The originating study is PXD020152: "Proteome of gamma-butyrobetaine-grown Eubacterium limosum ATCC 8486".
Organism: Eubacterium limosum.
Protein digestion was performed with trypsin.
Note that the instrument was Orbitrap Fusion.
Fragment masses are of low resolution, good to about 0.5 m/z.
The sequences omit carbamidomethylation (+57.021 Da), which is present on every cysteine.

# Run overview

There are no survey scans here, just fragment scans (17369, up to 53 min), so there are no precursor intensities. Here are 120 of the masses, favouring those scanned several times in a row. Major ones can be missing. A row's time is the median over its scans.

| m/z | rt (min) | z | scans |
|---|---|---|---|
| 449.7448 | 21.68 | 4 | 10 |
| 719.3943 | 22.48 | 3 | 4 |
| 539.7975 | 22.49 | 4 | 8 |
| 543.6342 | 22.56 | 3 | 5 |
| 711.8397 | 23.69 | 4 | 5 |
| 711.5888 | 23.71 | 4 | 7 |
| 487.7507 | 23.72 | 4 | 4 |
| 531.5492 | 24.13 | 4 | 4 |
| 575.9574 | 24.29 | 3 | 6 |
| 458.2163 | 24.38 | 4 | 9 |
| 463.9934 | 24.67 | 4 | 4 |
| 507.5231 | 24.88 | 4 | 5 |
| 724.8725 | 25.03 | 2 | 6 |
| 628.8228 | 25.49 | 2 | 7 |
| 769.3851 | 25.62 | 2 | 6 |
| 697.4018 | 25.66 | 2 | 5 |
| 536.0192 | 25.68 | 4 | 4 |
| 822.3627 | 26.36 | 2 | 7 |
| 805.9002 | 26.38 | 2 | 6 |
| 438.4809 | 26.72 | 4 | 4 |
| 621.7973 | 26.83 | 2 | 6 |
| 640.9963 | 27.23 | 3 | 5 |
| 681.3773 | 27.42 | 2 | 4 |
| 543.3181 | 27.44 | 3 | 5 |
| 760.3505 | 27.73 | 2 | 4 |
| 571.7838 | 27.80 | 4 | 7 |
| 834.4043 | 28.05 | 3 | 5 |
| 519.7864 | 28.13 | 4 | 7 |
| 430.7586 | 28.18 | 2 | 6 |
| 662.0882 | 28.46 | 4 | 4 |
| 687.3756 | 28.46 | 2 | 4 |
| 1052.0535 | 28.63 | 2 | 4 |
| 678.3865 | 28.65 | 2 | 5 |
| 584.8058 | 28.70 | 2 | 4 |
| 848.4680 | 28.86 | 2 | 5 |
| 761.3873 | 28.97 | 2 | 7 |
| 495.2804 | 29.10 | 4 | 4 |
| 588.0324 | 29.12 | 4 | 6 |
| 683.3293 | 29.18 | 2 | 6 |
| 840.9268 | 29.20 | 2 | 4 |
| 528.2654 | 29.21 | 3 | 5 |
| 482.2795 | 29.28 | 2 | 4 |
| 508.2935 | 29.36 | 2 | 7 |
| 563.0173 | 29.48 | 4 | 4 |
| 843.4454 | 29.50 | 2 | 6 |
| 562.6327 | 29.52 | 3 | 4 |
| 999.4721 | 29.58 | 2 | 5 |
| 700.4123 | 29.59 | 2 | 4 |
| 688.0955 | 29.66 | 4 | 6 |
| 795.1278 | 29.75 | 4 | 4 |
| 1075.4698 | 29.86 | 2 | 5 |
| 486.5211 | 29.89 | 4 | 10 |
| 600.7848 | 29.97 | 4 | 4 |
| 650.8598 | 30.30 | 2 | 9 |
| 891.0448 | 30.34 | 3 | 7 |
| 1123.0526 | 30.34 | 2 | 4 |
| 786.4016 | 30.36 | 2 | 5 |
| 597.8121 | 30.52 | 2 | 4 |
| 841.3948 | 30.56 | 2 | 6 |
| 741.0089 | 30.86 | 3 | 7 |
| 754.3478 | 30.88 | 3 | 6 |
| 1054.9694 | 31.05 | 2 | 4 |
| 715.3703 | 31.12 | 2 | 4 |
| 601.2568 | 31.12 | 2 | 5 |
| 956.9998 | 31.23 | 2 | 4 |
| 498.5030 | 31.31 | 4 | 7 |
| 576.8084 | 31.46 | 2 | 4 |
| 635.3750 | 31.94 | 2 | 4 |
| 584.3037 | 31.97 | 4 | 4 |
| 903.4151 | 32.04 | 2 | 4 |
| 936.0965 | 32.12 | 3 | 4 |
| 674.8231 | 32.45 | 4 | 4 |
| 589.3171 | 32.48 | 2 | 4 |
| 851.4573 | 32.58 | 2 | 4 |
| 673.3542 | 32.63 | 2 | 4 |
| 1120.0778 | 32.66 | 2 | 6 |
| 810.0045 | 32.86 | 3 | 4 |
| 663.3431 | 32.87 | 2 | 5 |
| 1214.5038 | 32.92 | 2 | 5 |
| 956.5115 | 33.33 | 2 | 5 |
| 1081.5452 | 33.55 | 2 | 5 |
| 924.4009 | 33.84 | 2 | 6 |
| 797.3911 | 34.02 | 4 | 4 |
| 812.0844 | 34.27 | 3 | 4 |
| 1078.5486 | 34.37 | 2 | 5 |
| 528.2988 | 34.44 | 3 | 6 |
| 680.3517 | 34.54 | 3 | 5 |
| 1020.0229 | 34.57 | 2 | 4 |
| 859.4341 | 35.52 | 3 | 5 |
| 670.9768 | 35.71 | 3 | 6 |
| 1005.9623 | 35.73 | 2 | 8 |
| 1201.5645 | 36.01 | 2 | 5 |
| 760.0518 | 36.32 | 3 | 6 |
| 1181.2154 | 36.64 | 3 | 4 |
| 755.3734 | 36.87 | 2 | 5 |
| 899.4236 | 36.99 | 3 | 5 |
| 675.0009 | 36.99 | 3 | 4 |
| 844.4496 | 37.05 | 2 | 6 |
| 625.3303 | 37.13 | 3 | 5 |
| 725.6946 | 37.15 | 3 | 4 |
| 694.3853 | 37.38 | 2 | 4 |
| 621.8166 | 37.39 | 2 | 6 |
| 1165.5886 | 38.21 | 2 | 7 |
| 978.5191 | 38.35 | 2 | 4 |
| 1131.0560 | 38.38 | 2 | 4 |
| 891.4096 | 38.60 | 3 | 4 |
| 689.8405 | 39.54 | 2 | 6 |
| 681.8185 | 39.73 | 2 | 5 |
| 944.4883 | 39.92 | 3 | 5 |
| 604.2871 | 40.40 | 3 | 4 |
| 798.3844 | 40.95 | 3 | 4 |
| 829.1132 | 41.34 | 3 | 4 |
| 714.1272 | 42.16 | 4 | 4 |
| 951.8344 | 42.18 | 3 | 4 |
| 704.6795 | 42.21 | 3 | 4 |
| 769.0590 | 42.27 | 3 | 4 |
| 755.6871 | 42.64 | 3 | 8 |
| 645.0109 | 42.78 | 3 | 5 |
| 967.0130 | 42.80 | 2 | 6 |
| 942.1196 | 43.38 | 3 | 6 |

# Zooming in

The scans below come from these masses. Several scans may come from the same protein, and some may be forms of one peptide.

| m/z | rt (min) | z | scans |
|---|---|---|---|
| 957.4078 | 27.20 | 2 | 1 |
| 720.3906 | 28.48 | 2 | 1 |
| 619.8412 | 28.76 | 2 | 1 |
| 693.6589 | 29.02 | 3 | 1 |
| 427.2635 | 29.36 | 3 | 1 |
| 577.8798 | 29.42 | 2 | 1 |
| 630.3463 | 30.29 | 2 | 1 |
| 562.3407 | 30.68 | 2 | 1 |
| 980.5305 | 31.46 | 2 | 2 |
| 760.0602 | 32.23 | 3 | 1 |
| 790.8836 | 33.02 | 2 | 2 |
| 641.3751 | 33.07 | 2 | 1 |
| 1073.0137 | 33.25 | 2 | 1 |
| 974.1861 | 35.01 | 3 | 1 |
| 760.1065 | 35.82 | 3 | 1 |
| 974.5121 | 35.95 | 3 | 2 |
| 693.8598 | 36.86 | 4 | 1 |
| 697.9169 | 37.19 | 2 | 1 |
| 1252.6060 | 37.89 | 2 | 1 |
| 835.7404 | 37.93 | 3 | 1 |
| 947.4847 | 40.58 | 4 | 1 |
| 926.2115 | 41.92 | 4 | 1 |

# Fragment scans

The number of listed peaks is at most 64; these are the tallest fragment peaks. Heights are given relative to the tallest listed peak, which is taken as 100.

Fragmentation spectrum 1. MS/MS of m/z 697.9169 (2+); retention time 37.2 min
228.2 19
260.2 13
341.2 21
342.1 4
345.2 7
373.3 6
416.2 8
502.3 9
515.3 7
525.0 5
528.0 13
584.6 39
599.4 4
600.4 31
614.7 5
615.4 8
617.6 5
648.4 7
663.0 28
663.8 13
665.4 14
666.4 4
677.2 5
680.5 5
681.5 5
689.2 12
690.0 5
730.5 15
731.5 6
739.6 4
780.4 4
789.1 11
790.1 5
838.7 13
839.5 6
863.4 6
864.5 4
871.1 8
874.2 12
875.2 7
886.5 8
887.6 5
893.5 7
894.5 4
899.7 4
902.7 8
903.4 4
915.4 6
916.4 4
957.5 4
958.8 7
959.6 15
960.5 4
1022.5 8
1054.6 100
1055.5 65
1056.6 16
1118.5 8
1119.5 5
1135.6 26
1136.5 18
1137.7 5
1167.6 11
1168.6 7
ID: LNLPAGVDIEIKL (confident)
Source protein: Small ribosomal subunit protein uS10 (rpsJ, A0AAC9QT46)
Fragment assignments: b2 (228.2); y2 (260.2); b3 (341.2); y3 (373.3); y4 (502.3); y10^2 (528.0); y11^2 (584.6); y5 (615.4); b7-NH3 (648.4); b7 (665.4); b7 13C (666.4); parent-H2O^2 (689.2); y6 (730.5); y6 13C (731.5); b8 (780.4); y8 (886.5); y8 13C (887.6); b9 (893.5); b9 13C (894.5); y9 (957.5); b10 (1022.5); y10 (1054.6); y10 13C (1055.5); b11-NH3 (1118.5); b11-NH3 13C (1119.5); b11 (1135.6); b11 13C (1136.5); y11 (1167.6); y11 13C (1168.6)

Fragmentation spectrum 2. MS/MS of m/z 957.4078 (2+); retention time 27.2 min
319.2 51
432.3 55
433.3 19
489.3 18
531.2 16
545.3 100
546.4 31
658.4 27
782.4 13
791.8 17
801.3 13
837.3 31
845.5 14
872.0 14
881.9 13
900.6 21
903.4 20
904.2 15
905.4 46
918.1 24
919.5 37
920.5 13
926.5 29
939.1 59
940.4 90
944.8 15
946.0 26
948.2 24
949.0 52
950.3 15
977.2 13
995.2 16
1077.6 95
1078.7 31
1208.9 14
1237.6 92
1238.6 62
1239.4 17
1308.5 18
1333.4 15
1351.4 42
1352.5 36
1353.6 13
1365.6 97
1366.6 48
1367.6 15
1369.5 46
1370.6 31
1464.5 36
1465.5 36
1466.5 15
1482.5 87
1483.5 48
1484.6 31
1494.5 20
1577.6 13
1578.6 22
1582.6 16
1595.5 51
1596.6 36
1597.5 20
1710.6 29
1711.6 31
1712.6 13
ID: DGCSEGACGTCTIIIDGK (confident)
Source protein: Selenium-dependent xanthine dehydrogenase (xdh, A0ABT5UPW7)
Fragment assignments: y3 (319.2); y4 (432.3); y4 13C (433.3); b5-H2O (531.2); y5 (545.3); y5 13C (546.4); y6 (658.4); y15-H2O^2 (782.4); y15^2 (791.8); b8 (837.3); y8 (919.5); y8 13C (920.5); parent-H2O^2 (948.2); b10-H2O (977.2); b10 (995.2); y10 (1077.6); y10 13C (1078.7); y11 (1237.6); y11 13C (1238.6); y12 (1308.5); y13 (1365.6); y13 13C (1366.6); b13 (1369.5); b13 13C (1370.6); b14-H2O (1464.5); b14-H2O 13C (1465.5); b14 (1482.5); b14 13C (1483.5); b15-H2O (1577.6); b15 (1595.5); b15 13C (1596.6); b16 (1710.6); b16 13C (1711.6)

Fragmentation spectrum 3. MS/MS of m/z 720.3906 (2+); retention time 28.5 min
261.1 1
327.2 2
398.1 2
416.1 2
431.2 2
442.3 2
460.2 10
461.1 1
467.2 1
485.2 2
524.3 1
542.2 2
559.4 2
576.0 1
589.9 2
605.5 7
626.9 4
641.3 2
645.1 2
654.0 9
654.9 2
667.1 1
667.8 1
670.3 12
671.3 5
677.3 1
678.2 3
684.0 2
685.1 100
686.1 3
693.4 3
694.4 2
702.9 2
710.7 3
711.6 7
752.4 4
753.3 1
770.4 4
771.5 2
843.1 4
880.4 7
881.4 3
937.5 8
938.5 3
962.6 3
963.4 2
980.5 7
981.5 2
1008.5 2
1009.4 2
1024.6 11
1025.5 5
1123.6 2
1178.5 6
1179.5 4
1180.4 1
ID: TGASVSGPIPLPTDK (confident)
Source protein: Small ribosomal subunit protein uS10 (rpsJ, A0AAC9QT46)
Fragment assignments: y4 (460.2); y4 13C (461.1); b7-H2O (542.2); y6 (670.3); y6 13C (671.3); parent-H2O^2 (711.6); b9-H2O (752.4); b9-H2O 13C (753.3); b9 (770.4); b9 13C (771.5); y8 (880.4); y8 13C (881.4); y9 (937.5); y9 13C (938.5); b11-H2O (962.6); b11-H2O 13C (963.4); b11 (980.5); b11 13C (981.5); y10 (1024.6); y10 13C (1025.5); b13 (1178.5); b13 13C (1179.5)

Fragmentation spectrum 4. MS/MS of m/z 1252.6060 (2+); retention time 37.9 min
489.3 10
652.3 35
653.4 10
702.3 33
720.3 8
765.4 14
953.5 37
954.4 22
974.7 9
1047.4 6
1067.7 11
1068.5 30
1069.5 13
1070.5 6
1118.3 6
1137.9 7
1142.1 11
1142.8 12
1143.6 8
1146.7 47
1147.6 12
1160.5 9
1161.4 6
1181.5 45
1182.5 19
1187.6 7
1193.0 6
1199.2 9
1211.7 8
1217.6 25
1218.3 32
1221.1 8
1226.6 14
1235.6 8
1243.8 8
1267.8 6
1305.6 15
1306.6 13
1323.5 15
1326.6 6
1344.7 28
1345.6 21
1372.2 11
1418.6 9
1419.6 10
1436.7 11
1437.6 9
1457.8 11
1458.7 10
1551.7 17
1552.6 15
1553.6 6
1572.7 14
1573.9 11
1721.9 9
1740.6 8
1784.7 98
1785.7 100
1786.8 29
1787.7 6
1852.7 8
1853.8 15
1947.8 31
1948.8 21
ID: VLGTGEYPDDLYLDGMIYGSAVR (confident)
Source protein: Selenium-dependent xanthine dehydrogenase (xdh, A0ABT5UPW7)
Fragment assignments: y5 (489.3); y6 (652.3); y6 13C (653.4); b7-H2O (702.3); b7 (720.3); y7 (765.4); y9 (953.5); y9 13C (954.4); y17^2 (974.7); b10 (1047.4); y19^2 (1067.7); y10 (1068.5); y10 13C (1069.5); y21^2 (1146.7); b11 (1160.5); b11 13C (1161.4); y11 (1181.5); y11 13C (1182.5); parent-H2O^2 (1243.8); b12-H2O (1305.6); b12-H2O 13C (1306.6); b12 (1323.5); y12-H2O (1326.6); y12 (1344.7); y12 13C (1345.6); b13-H2O (1418.6); b13 (1436.7); b13 13C (1437.6); y13 (1457.8); y13 13C (1458.7); b14 (1551.7); b14 13C (1552.6); y14 (1572.7); y14 13C (1573.9); y16 (1784.7); y16 13C (1785.7); b17 (1852.7); y17 (1947.8); y17 13C (1948.8)

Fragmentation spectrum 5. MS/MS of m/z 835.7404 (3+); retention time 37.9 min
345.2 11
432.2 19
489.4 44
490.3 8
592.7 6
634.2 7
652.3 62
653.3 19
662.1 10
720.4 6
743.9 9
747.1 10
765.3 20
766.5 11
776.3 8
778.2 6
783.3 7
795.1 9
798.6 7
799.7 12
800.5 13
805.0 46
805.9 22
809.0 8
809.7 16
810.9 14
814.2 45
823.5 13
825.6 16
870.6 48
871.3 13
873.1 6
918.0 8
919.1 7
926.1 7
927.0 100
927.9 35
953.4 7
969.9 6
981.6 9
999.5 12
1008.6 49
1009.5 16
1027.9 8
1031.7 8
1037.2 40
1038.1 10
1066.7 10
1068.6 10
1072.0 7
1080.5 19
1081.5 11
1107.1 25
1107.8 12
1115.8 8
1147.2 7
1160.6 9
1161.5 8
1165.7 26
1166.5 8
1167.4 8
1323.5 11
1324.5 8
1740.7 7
ID: VLGTGEYPDDLYLDGMIYGSAVR isolated at M+1 (probable)
Source protein: Selenium-dependent xanthine dehydrogenase (xdh, A0ABT5UPW7)
Fragment assignments: y3 (345.2); y4 (432.2); y5 (489.4); y5 13C (490.3); y6-H2O (634.2); y6 (652.3); y6 13C (653.3); b12^2 (662.1); b7 (720.4); y7 (765.3); y7 13C (766.5); b14^2 (776.3); b15^2 (805.0); b16^2 (870.6); b17-H2O^2 (918.0); b17^2 (927.0); y9 (953.4); b18-H2O^2 (999.5); b18^2 (1008.6); b19-H2O^2 (1027.9); b19^2 (1037.2); y10 (1068.6); b20^2 (1080.5); b21-H2O^2 (1107.1); b11 (1160.6); b22^2 (1165.7); b12 (1323.5); b12 13C (1324.5)

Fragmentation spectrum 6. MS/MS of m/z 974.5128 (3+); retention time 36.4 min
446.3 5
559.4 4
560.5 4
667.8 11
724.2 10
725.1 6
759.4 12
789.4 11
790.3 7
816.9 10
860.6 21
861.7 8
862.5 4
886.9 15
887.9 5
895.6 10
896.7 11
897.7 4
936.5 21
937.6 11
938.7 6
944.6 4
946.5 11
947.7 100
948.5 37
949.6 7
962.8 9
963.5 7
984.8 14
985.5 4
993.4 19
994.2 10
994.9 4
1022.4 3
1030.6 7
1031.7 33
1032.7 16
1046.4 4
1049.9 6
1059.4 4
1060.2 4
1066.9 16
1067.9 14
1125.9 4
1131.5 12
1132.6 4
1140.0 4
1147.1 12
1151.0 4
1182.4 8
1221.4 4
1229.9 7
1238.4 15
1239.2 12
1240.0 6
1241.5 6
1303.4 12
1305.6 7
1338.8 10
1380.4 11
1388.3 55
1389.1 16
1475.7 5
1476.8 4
ID: NAVRPGEVLPN(deam)GQIADSATGIAETLEAVK (likely); alternatively NAVRPGEVLPNGQ(deam)IADSATGIAETLEAVK (unlikely)
Source protein: Selenium-dependent xanthine dehydrogenase (xdh, A0ABT5UPW7)
Fragment assignments (first sequence): y4 (446.3); y5 (559.4); b13^2 (667.8); b14^2 or b7 (724.2); b15^2 (759.4); y7 (789.4); y7 13C (790.3); b16^2 (816.9); y8 or b17^2 (860.6); b18-H2O^2 (886.9); b9 (936.5); b9 13C (937.6); b19^2 (946.5); y20^2 (993.4); y10 (1030.6); b21^2 (1031.7); y21^2 (1049.9); b22^2 (1066.9); y11 or b23^2 (1131.5); b25^2 (1238.4); b26^2 (1303.4); b27^2 (1338.8); b28^2 (1388.3); y15 (1475.7); y15 13C (1476.8)

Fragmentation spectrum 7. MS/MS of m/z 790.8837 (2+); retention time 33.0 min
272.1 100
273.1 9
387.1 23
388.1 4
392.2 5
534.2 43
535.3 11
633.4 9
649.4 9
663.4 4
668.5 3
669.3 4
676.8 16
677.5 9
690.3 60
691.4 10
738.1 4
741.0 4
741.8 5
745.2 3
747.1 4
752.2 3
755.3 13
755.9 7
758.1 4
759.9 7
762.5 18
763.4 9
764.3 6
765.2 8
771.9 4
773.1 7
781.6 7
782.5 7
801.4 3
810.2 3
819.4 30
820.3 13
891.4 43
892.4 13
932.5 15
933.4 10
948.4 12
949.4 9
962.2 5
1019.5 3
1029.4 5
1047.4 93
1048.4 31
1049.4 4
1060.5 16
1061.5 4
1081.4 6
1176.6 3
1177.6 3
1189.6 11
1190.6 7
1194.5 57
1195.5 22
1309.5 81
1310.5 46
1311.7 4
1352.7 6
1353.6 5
ID: VEYEQLEGVFDPR (confident)
Source protein: Selenium-dependent xanthine dehydrogenase (xdh, A0ABT5UPW7)
Fragment assignments: y2 (272.1); y3 (387.1); y3 13C (388.1); b3 (392.2); y4 (534.2); y4 13C (535.3); y5 (633.4); b5 (649.4); y11^2 (676.8); y6 (690.3); y6 13C (691.4); b6-NH3 (745.2); b6 (762.5); b6 13C (763.4); y7-H2O (801.4); y7 (819.4); y7 13C (820.3); b7 (891.4); b7 13C (892.4); y8 (932.5); y8 13C (933.4); b8 (948.4); b8 13C (949.4); a9 (1019.5); b9-H2O (1029.4); b9 (1047.4); b9 13C (1048.4); y9 (1060.5); y9 13C (1061.5); b10-H2O (1176.6); b10-NH3 (1177.6); y10 (1189.6); y10 13C (1190.6); b10 (1194.5); b10 13C (1195.5); b11 (1309.5); b11 13C (1310.5); y11 (1352.7); y11 13C (1353.6)

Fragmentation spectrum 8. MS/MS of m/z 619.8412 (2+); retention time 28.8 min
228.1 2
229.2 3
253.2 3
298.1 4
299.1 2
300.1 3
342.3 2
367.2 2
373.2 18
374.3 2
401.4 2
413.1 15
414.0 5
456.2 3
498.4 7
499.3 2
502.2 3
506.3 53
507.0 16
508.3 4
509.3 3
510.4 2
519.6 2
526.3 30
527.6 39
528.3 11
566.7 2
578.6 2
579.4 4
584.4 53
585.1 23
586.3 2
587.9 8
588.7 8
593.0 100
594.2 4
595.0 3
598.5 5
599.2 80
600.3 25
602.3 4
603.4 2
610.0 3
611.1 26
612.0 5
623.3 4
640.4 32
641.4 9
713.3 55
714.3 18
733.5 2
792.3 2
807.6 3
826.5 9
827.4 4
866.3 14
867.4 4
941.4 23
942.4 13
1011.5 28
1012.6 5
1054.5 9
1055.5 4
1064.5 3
ID: ALIDINPEPTR (confident)
Source protein: Selenium-dependent xanthine dehydrogenase (xdh, A0ABT5UPW7)
Fragment assignments: b3 (298.1); y5^2 (300.1); y3 (373.2); y3 13C (374.3); b4 (413.1); b4 13C (414.0); y4 (502.2); b5-H2O (508.3); b5 (526.3); y9^2 (527.6); y10^2 (584.4); y5 (599.2); y5 13C (600.3); parent-H2O^2 (611.1); b6-NH3 (623.3); b6 (640.4); b6 13C (641.4); y6 (713.3); y6 13C (714.3); y7 (826.5); y7 13C (827.4); b8 (866.3); b8 13C (867.4); y8 (941.4); y8 13C (942.4); y9 (1054.5); y9 13C (1055.5); b10 (1064.5)

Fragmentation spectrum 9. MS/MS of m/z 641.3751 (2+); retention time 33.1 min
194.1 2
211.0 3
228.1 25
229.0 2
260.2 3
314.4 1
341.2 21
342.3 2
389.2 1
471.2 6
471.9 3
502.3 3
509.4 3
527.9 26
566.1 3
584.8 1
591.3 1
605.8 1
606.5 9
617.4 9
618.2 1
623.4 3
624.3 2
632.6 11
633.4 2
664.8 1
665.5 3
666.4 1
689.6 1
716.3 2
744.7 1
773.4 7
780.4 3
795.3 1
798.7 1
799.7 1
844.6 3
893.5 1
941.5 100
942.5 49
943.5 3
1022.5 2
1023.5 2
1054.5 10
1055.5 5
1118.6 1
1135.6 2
Relative to scan 1, the neutral mass is about 113.08 Da lighter. Recurring here: scan 1's b2, b3, b7, b8, b9, b10 and b11. Moved by the same mass: scan 1's y3 to 260.2 (y2 here), y4 to 389.2 (y3 here), y5 to 502.3 (y4 here), y6 to 617.4 (y5 here), y8 to 773.4 (y7 here).
ID: LNLPAGVDIEIK (confident)
Source protein: Small ribosomal subunit protein uS10 (rpsJ, A0AAC9QT46)
Fragment assignments: b2-NH3 (211.0); b2 (228.1); y2 (260.2); b3 (341.2); y3 (389.2); y9^2 (471.2); y4 (502.3); b5 (509.4); y10^2 (527.9); y5 (617.4); y5 13C (618.2); parent-H2O^2 (632.6); b7 (665.5); b7 13C (666.4); y7 (773.4); b8 (780.4); y8 (844.6); b9 (893.5); y9 (941.5); y9 13C (942.5); b10 (1022.5); b10 13C (1023.5); y10 (1054.5); y10 13C (1055.5); b11 (1135.6)

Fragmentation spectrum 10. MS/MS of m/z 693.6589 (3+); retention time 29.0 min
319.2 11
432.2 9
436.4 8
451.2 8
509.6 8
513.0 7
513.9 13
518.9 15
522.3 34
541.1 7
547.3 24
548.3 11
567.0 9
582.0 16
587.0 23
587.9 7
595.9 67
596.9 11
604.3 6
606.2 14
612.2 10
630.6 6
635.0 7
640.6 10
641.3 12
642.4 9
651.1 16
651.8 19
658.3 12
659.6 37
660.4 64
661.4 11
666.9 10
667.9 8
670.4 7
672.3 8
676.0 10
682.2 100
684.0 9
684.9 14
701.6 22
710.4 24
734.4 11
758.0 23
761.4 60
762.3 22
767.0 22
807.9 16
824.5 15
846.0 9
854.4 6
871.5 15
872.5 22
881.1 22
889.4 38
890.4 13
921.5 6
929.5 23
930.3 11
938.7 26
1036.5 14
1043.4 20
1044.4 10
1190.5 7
ID: ACTHAAGPYNFQTIDIDGK (confident)
Source protein: Selenium-dependent xanthine dehydrogenase (xdh, A0ABT5UPW7)
Fragment assignments: y3 (319.2); y4 (432.2); y9^2 (518.9); b10^2 (522.3); y5 (547.3); y5 13C (548.3); b11^2 (595.9); b6 (612.2); b12^2 (659.6); y6 (660.4); y6 13C (661.4); b13^2 (710.4); y13^2 (734.4); b14-H2O^2 (758.0); y7 (761.4); y7 13C (762.3); b14^2 (767.0); b15^2 (824.5); b16^2 (881.1); y8 (889.4); y8 13C (890.4); b9 or b17-H2O^2 (929.5); b17^2 (938.7); y9 (1036.5); b10 (1043.4); b10 13C (1044.4); b11 (1190.5)

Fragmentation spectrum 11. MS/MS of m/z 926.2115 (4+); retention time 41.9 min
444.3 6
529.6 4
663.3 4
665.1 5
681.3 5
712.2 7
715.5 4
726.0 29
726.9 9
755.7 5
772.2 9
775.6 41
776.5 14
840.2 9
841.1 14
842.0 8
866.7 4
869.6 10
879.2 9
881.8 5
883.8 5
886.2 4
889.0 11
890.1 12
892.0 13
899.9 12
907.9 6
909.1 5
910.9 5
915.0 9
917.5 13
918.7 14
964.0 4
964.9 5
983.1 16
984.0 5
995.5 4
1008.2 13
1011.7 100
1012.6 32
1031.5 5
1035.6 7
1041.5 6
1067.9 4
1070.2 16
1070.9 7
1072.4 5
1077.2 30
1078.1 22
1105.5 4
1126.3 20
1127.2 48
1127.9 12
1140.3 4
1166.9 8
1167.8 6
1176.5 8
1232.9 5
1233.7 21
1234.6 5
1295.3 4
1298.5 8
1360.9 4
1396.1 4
ID: AVNPISVEGQIEGGVVMGMGYALTEQYELDHGIPK (probable)
Source protein: Selenium-dependent xanthine dehydrogenase (xdh, A0ABT5UPW7)
Fragment assignments: b7-H2O (663.3); y11^2 (665.1); b7 (681.3); y12^2 (715.5); b15^2 (726.0); y13^2 (772.2); b16^2 (775.6); b17^2 (841.1); b18^2 (869.6); y15^2 (889.0); y16^2 (917.5); y17^2 (983.1); b10 (995.5); y28^3 (1008.2); y18^2 (1011.7); y30^3 (1070.2); y19^2 (1077.2); y21^2 (1176.5)

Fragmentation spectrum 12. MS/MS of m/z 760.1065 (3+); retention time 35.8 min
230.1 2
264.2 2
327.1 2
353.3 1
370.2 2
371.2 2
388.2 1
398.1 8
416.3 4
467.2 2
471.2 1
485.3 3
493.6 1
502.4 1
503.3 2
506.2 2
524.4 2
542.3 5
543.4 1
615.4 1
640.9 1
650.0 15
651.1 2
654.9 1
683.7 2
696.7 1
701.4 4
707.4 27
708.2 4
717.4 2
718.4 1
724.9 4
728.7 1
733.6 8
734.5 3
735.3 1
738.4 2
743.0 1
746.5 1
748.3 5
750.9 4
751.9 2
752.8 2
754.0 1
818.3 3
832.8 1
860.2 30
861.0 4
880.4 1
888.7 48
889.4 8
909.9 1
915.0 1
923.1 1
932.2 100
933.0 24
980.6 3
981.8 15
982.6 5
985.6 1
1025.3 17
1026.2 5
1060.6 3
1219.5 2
ID: TGASVSGPIPLPTDKEIITILR (confident)
Source protein: Small ribosomal subunit protein uS10 (rpsJ, A0AAC9QT46)
Fragment assignments: b5-H2O (398.1); b5 (416.3); b7-H2O (542.3); b7-H2O 13C (543.4); y11^2 (650.0); y20^3 (707.4); y15^2 (860.2); y16^2 (888.7); y17^2 (932.2); b11 (980.6); y18^2 (981.8); y19^2 (1025.3); y20^2 (1060.6)

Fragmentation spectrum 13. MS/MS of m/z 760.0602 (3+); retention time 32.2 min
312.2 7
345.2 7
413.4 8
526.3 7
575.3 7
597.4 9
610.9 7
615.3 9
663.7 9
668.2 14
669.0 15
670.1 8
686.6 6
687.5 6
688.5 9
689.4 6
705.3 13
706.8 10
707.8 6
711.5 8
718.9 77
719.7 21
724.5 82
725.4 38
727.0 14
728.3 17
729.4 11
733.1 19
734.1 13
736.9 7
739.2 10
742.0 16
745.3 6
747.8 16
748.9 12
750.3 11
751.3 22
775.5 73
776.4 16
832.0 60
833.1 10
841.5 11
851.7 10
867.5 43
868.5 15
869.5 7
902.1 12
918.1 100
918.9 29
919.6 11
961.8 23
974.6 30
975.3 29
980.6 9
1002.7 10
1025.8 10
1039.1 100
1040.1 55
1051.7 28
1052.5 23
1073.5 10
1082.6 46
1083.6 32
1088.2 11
ID: ISEITALITDDDANPEYIKR isolated at M+1 (confident)
Source protein: HTH deoR-type domain-containing protein (B2M23_16205, A0AAC9QWP6)
Fragment assignments: b3-H2O (312.2); b5-H2O (526.3); b6-H2O (597.4); y10^2 (610.9); b6 (615.3); y11^2 (668.2); y12^2 (718.9); b7 (728.3); b14^2 (736.9); y13^2 (775.5); y14^2 (832.0); b8 (841.5); y15^2 (867.5); y16^2 (918.1); y17^2 (974.6); y18^2 (1039.1); b19^2 (1052.5); y19^2 (1082.6)

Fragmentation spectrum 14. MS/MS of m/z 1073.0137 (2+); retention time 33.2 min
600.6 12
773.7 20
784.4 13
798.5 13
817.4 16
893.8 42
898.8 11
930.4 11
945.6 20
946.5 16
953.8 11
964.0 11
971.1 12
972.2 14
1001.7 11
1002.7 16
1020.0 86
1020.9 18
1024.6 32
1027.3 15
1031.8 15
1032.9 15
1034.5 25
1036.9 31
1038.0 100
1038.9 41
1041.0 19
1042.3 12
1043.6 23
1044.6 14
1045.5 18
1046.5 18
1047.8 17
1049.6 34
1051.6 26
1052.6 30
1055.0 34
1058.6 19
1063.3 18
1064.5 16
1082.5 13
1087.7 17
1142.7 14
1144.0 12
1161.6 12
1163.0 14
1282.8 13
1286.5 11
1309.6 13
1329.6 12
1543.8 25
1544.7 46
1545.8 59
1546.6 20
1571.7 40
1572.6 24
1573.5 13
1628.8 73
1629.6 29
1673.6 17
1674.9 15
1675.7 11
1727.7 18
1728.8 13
ID: TGCVVGPTSDILFQSYSADK (probable)
Source protein: HTH deoR-type domain-containing protein (B2M23_16205, A0AAC9QWP6)
Fragment assignments: y7 (798.5); y8 (945.6); y9 (1058.6); b11 (1087.7); y11 (1286.5); b13-H2O (1329.6); b15-H2O (1544.7); b15-NH3 (1545.8); b15-NH3 13C (1546.6); y14 (1571.7); y14 13C (1572.6); y15 (1628.8); y15 13C (1629.6); y16 (1727.7); y16 13C (1728.8)

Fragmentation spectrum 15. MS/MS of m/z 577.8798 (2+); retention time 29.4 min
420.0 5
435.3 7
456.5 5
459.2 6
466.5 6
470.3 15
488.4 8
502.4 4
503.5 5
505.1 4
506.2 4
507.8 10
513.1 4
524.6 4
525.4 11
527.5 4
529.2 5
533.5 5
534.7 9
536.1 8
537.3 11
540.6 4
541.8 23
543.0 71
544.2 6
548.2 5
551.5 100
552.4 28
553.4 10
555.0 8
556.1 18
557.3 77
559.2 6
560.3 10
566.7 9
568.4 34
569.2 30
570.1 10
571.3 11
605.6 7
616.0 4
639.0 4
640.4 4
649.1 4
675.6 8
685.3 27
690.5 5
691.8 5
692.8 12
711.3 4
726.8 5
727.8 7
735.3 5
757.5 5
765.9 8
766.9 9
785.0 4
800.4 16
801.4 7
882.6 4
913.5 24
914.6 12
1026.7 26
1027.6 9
ID: KIIDGILLAAK (probable)
Source protein: Selenium-dependent xanthine dehydrogenase (xdh, A0ABT5UPW7)
Fragment assignments: b4 (470.3); parent-H2O^2 (568.4); b6 (640.4); y7 (685.3); y8 (800.4); y8 13C (801.4); y9 (913.5); y9 13C (914.6); y10 (1026.7); y10 13C (1027.6)

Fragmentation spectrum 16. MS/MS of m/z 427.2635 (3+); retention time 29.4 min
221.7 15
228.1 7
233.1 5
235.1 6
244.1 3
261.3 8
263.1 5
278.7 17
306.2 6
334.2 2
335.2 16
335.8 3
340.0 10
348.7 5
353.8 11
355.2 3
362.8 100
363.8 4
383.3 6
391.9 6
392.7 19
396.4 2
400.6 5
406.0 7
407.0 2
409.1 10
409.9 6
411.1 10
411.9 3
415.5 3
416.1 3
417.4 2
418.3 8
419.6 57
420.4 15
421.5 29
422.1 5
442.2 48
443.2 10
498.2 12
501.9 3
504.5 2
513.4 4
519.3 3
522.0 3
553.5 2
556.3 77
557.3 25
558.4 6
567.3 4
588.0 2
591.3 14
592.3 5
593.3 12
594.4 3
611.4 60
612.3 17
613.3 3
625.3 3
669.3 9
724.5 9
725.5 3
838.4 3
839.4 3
ID: RLIDILNPTPK (confident)
Source protein: Small ribosomal subunit protein uS10 (rpsJ, A0AAC9QT46)
Fragment assignments: y4^2 (221.7); y2 (244.1); y5^2 (278.7); b5^2 (306.2); y6^2 (335.2); b6-H2O^2 (353.8); a3 (355.2); b6^2 (362.8); b3 (383.3); b7^2 (419.6); parent-H2O^3 (421.5); y4 (442.2); y4 13C (443.2); b4 (498.2); y5 (556.3); y5 13C (557.3); b10^2 (567.3); b5-H2O (593.3); b5 (611.4); b5 13C (612.3); y6 (669.3); b6 (724.5); b6 13C (725.5); b7 (838.4)

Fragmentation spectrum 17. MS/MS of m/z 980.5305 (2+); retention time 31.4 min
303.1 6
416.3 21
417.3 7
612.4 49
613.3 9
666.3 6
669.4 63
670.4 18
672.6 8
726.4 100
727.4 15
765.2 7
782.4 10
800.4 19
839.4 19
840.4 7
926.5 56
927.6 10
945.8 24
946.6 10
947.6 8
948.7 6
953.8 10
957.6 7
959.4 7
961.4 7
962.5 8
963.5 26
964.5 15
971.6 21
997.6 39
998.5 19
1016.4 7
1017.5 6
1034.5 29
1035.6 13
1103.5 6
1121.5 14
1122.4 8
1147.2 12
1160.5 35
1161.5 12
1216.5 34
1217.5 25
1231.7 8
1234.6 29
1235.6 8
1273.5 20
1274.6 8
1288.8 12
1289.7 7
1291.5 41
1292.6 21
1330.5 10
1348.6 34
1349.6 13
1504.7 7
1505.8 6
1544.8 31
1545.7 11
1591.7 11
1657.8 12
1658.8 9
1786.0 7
ID: AVVVSDTGAYASLGGPVLQR (confident)
Source protein: Selenium-dependent xanthine dehydrogenase (xdh, A0ABT5UPW7)
Fragment assignments: y2 (303.1); y3 (416.3); y3 13C (417.3); y5 (612.4); y5 13C (613.3); y6 (669.4); y6 13C (670.4); y7 (726.4); y7 13C (727.4); b9-H2O (782.4); b9 (800.4); y8 (839.4); y8 13C (840.4); y9 (926.5); y9 13C (927.6); b10 (963.5); b10 13C (964.5); parent-H2O^2 (971.6); y10 (997.6); y10 13C (998.5); b11-H2O (1016.4); b11 (1034.5); b11 13C (1035.6); b12-H2O (1103.5); b12 (1121.5); b12 13C (1122.4); y11 (1160.5); y11 13C (1161.5); b13-H2O (1216.5); b13-H2O 13C (1217.5); y12 (1231.7); b13 (1234.6); b13 13C (1235.6); b14-H2O (1273.5); b14-H2O 13C (1274.6); y13 (1288.8); y13 13C (1289.7); b14 (1291.5); b14 13C (1292.6); b15 (1348.6); b15 13C (1349.6); y15 (1504.7); y15 13C (1505.8); b17 (1544.8); b17 13C (1545.7); y16 (1591.7); b18 (1657.8); b18 13C (1658.8); b19 (1786.0)

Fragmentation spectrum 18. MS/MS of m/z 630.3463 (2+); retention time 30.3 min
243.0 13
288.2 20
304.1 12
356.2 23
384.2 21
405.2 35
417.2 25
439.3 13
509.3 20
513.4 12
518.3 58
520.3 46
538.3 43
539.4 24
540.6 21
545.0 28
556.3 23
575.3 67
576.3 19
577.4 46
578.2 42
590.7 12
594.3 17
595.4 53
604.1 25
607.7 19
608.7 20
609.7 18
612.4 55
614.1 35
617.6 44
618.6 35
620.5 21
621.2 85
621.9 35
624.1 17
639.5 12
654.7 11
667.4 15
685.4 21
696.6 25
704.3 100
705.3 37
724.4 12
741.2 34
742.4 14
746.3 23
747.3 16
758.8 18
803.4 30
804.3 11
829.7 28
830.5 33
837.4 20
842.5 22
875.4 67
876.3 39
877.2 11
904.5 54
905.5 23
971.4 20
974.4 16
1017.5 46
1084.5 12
ID: EIITVEGLTER (confident)
Source protein: Selenium-dependent xanthine dehydrogenase (xdh, A0ABT5UPW7)
Fragment assignments: b2 (243.0); y5^2 (288.2); y2 (304.1); b3 (356.2); y3 (405.2); b4-H2O (439.3); y9^2 (509.3); y4 (518.3); b5-H2O (538.3); b5 (556.3); y5 (575.3); y5 13C (576.3); parent-H2O^2 (621.2); b6-H2O (667.4); b6 (685.4); y6 (704.3); y6 13C (705.3); b7-H2O (724.4); y7 (803.4); y7 13C (804.3); b8-H2O (837.4); y8 (904.5); y8 13C (905.5); y9 (1017.5)

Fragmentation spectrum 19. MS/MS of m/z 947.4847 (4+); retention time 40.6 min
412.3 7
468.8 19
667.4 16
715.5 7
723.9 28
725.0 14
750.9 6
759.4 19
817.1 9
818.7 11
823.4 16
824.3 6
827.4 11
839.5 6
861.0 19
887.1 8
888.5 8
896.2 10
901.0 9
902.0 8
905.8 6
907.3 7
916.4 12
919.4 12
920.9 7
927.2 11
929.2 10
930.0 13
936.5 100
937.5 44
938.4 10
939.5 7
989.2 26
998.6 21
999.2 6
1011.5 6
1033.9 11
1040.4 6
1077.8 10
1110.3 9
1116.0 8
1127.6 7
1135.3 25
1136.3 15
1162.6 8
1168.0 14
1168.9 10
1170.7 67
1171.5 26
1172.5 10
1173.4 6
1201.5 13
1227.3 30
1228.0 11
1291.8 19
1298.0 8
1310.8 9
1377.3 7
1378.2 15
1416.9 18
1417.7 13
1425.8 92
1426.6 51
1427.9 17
ID: NAVRPGEVLPN(deam)GQIADSATGIAETLEAVKEIYDSEK isolated at M+1 (probable)
Source protein: Selenium-dependent xanthine dehydrogenase (xdh, A0ABT5UPW7)
Fragment assignments: b8^2 (412.3); b9^2 (468.8); b13^2 (667.4); b14^2 (723.9); b15^2 (759.4); b16^2 (817.1); b8 (823.4); b8 13C (824.3); y14^2 (827.4); b18-H2O^2 (887.1); b18^2 (896.2); b9-NH3 or y16^2 (919.4); b9 (936.5); b9 13C (937.5); y18^2 (998.6); y8 (1011.5); y19^2 (1033.9); y20^2 or y31-H2O^3 (1077.8); y32^3 (1116.0); y21^2 (1135.3); y33^3 (1168.0); y22^2 (1170.7); y23^2 (1227.3); y11 (1310.8); y26^2 (1377.3); y27^2 (1425.8)

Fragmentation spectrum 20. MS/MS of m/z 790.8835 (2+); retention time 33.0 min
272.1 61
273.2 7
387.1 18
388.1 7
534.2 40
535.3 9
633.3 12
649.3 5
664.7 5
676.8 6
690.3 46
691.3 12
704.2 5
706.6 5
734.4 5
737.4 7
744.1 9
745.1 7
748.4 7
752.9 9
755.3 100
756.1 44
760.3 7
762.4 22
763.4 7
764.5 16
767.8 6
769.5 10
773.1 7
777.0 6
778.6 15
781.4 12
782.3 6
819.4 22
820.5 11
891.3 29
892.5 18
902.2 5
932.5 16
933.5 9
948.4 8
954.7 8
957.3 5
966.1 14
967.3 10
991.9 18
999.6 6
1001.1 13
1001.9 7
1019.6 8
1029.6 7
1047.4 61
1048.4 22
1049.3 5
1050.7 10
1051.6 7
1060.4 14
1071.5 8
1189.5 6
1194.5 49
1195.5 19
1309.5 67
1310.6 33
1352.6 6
The same precursor as scan 7 and at about the same time. Recurring here: that scan's y5, y6, y7, y8, y9, y10, y11 and y11^2.
ID: VEYEQLEGVFDPR (confident)
Source protein: Selenium-dependent xanthine dehydrogenase (xdh, A0ABT5UPW7)
Fragment assignments: y2 (272.1); y3 (387.1); y3 13C (388.1); y4 (534.2); y4 13C (535.3); y5 (633.3); b5 (649.3); y11^2 (676.8); y6 (690.3); y6 13C (691.3); a6 (734.4); b6 (762.4); b6 13C (763.4); y7 (819.4); y7 13C (820.5); b7 (891.3); b7 13C (892.5); y8 (932.5); y8 13C (933.5); b8 (948.4); b9-H2O (1029.6); b9 (1047.4); b9 13C (1048.4); y9 (1060.4); y10 (1189.5); b10 (1194.5); b10 13C (1195.5); b11 (1309.5); b11 13C (1310.6); y11 (1352.6)

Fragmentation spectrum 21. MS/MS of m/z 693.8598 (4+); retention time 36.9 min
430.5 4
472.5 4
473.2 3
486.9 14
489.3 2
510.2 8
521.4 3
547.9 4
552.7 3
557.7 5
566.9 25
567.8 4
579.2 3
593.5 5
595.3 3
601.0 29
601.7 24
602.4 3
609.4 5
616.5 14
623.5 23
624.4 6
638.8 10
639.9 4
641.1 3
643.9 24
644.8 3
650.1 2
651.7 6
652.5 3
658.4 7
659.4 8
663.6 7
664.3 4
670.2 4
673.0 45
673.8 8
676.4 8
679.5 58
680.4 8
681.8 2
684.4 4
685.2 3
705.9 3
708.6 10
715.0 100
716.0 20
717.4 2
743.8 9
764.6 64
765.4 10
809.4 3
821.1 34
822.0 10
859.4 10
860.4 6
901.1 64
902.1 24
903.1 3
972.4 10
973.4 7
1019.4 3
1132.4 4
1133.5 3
ID: TTHYIGDAICLVAAETPEILEEAKK (probable)
Source protein: Selenium-dependent xanthine dehydrogenase (xdh, A0ABT5UPW7)
Fragment assignments: b9^2 (486.9); b10^2 (566.9); y16^3 (601.0); b5 (616.5); b11^2 (623.5); y17^3 (638.8); y11^2 (643.9); b12^2 (673.0); y12^2 (679.5); b13^2 (708.6); y13^2 (715.0); y6 (717.4); b14^2 (743.8); y14^2 (764.6); y15^2 (821.1); b8 (859.4); b8 13C (860.4); y16^2 (901.1); b9 (972.4); b9 13C (973.4); b10 (1132.4); b10 13C (1133.5)

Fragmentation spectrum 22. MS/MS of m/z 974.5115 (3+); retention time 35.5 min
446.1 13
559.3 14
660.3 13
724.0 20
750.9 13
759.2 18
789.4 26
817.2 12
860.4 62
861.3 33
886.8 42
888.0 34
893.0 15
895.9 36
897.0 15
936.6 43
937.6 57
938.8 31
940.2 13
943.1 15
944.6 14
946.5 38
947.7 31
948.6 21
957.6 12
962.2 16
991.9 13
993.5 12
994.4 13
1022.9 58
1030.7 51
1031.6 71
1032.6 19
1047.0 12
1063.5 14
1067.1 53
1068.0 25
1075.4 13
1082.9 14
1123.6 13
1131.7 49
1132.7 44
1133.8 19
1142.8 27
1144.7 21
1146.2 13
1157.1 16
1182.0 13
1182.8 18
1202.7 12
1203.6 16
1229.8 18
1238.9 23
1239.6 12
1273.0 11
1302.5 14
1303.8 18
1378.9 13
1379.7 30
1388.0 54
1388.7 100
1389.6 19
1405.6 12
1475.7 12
ID: NAVRPGEVLPN(deam)GQIADSATGIAETLEAVK (likely); alternatively NAVRPGEVLPNGQ(deam)IADSATGIAETLEAVK (unlikely); alternatively N(deam)AVRPGEVLPNGQIADSATGIAETLEAVK (unlikely)
Source protein: Selenium-dependent xanthine dehydrogenase (xdh, A0ABT5UPW7)
Fragment assignments (first sequence): y5 (559.3); y6 (660.3); b14^2 (724.0); y7 (789.4); b16^2 (817.2); y8 or b17^2 (860.4); b18^2 (895.9); b9 (936.6); b19-H2O^2 (937.6); b19^2 (946.5); y20^2 (993.5); y10 (1030.7); b21^2 (1031.6); b22^2 (1067.1); y11 (1131.7); y11 13C (1132.7); b24^2 (1182.0); y12 (1202.7); b25-H2O^2 (1229.8); b25^2 (1238.9); b28^2 (1388.7); y15 (1475.7)

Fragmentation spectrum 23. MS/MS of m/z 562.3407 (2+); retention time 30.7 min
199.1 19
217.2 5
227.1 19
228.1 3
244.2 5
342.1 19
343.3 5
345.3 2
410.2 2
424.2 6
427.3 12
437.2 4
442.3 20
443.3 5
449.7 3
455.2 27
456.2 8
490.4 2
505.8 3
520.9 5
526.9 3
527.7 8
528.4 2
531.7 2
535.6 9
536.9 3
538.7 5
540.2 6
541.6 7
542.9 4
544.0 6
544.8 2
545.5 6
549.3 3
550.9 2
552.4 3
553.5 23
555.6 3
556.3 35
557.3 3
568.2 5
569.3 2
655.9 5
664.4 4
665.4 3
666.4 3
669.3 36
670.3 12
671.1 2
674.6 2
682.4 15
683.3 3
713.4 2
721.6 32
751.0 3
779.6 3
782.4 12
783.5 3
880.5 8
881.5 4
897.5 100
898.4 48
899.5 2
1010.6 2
Relative to scan 16, the neutral mass is about 156.10 Da lighter. Recurring here: scan 16's y2, y4, y5 and y6. Moved by the same mass: that scan's b3 to 227.1 (b2 here), b4 to 342.1 (b3 here), b5 to 455.2 (b4 here), b6 to 568.2 (b5 here), b7 to 682.4 (b6 here).
ID: LIDILNPTPK (confident)
Source protein: Small ribosomal subunit protein uS10 (rpsJ, A0AAC9QT46)
Fragment assignments: a2 (199.1); b2 (227.1); y2 (244.2); b3 (342.1); y4-H2O (424.2); a4 (427.3); b4-H2O (437.2); y4 (442.3); y4 13C (443.3); b4 (455.2); b4 13C (456.2); parent-H2O^2 (553.5); y5 (556.3); y5 13C (557.3); b5 (568.2); b5 13C (569.3); b6-H2O (664.4); y6 (669.3); y6 13C (670.3); b6 (682.4); b6 13C (683.3); y7 (782.4); y7 13C (783.5); b8 (880.5); b8 13C (881.5); y8 (897.5); y8 13C (898.4); y9 (1010.6)

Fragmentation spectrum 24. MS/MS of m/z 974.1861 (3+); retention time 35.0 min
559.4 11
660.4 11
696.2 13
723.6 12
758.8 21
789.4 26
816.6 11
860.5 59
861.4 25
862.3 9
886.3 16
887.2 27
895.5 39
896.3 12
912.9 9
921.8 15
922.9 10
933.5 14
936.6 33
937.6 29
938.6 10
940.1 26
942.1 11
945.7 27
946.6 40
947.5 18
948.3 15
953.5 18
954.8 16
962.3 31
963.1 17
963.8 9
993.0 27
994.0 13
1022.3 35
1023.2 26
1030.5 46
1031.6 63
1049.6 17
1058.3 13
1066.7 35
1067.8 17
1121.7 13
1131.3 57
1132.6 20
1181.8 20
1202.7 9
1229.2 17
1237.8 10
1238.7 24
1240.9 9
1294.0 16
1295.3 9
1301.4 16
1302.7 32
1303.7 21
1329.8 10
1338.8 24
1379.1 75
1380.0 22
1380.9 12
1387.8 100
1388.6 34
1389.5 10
ID: NAVRPGEVLPNGQIADSATGIAETLEAVK (confident)
Source protein: Selenium-dependent xanthine dehydrogenase (xdh, A0ABT5UPW7)
Fragment assignments: y5 (559.4); y6 (660.4); b14^2 (723.6); b15^2 (758.8); y7 (789.4); b16^2 (816.6); y8 (860.5); y8 13C (861.4); b18^2 (895.5); b9 (936.6); y20^2 (993.0); b21-H2O^2 (1022.3); y10 (1030.5); y21^2 (1049.6); b22^2 (1066.7); b23^2 (1131.3); b24^2 (1181.8); y12 (1202.7); y25^2 (1240.9); b26^2 (1302.7); b28^2 (1387.8)

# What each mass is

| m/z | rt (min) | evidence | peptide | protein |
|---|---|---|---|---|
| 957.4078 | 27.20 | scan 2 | DGCSEGACGTCTIIIDGK | xdh |
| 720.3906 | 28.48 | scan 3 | TGASVSGPIPLPTDK | rpsJ |
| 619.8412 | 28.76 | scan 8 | ALIDINPEPTR | xdh |
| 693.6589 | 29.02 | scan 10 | ACTHAAGPYNFQTIDIDGK | xdh |
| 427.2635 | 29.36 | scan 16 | RLIDILNPTPK | rpsJ |
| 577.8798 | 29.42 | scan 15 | KIIDGILLAAK | xdh |
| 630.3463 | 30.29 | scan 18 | EIITVEGLTER | xdh |
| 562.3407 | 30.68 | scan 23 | LIDILNPTPK | rpsJ |
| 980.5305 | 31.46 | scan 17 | AVVVSDTGAYASLGGPVLQR | xdh |
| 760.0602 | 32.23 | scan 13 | ISEITALITDDDANPEYIKR isolated at M+1 | HTH deoR-type domain-containing protein (A0AAC9QWP6) |
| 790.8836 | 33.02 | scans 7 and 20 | VEYEQLEGVFDPR | xdh |
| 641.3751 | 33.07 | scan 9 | LNLPAGVDIEIK | rpsJ |
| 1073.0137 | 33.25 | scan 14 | TGCVVGPTSDILFQSYSADK | HTH deoR-type domain-containing protein (A0AAC9QWP6) |
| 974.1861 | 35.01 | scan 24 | NAVRPGEVLPNGQIADSATGIAETLEAVK | xdh |
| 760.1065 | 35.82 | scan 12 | TGASVSGPIPLPTDKEIITILR | rpsJ |
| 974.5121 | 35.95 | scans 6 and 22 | NAVRPGEVLPN(deam)GQIADSATGIAETLEAVK (site uncertain) | xdh |
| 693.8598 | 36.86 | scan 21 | TTHYIGDAICLVAAETPEILEEAKK | xdh |
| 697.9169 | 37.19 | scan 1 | LNLPAGVDIEIKL | rpsJ |
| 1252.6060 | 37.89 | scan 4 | VLGTGEYPDDLYLDGMIYGSAVR | xdh |
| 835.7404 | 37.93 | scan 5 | VLGTGEYPDDLYLDGMIYGSAVR isolated at M+1 | xdh |
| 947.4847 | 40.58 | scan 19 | NAVRPGEVLPN(deam)GQIADSATGIAETLEAVKEIYDSEK isolated at M+1 | xdh |
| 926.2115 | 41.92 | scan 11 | AVNPISVEGQIEGGVVMGMGYALTEQYELDHGIPK | xdh |

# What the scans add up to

- Scans 1, 3, 9, 12, 16 and 23: 6 peptides of Small ribosomal subunit protein uS10 (rpsJ, A0AAC9QT46). These scans cover residues 32-53, 72-82 and 90-102 of its 102 residues.
- Scans 2, 4, 5, 6, 7, 8, 10, 11, 15, 17, 18, 19, 20, 21, 22 and 24: 12 peptides of Selenium-dependent xanthine dehydrogenase (xdh, A0ABT5UPW7). These scans cover residues 34-51, 67-77, 107-117, 136-146, 176-198, 251-275, 279-291, 459-497, 543-578 and 746-780 of its 856 residues.
- Scans 13 and 14: 2 peptides of HTH deoR-type domain-containing protein (B2M23_16205, A0AAC9QWP6). These scans cover residues 152-171 and 226-245 of its 284 residues.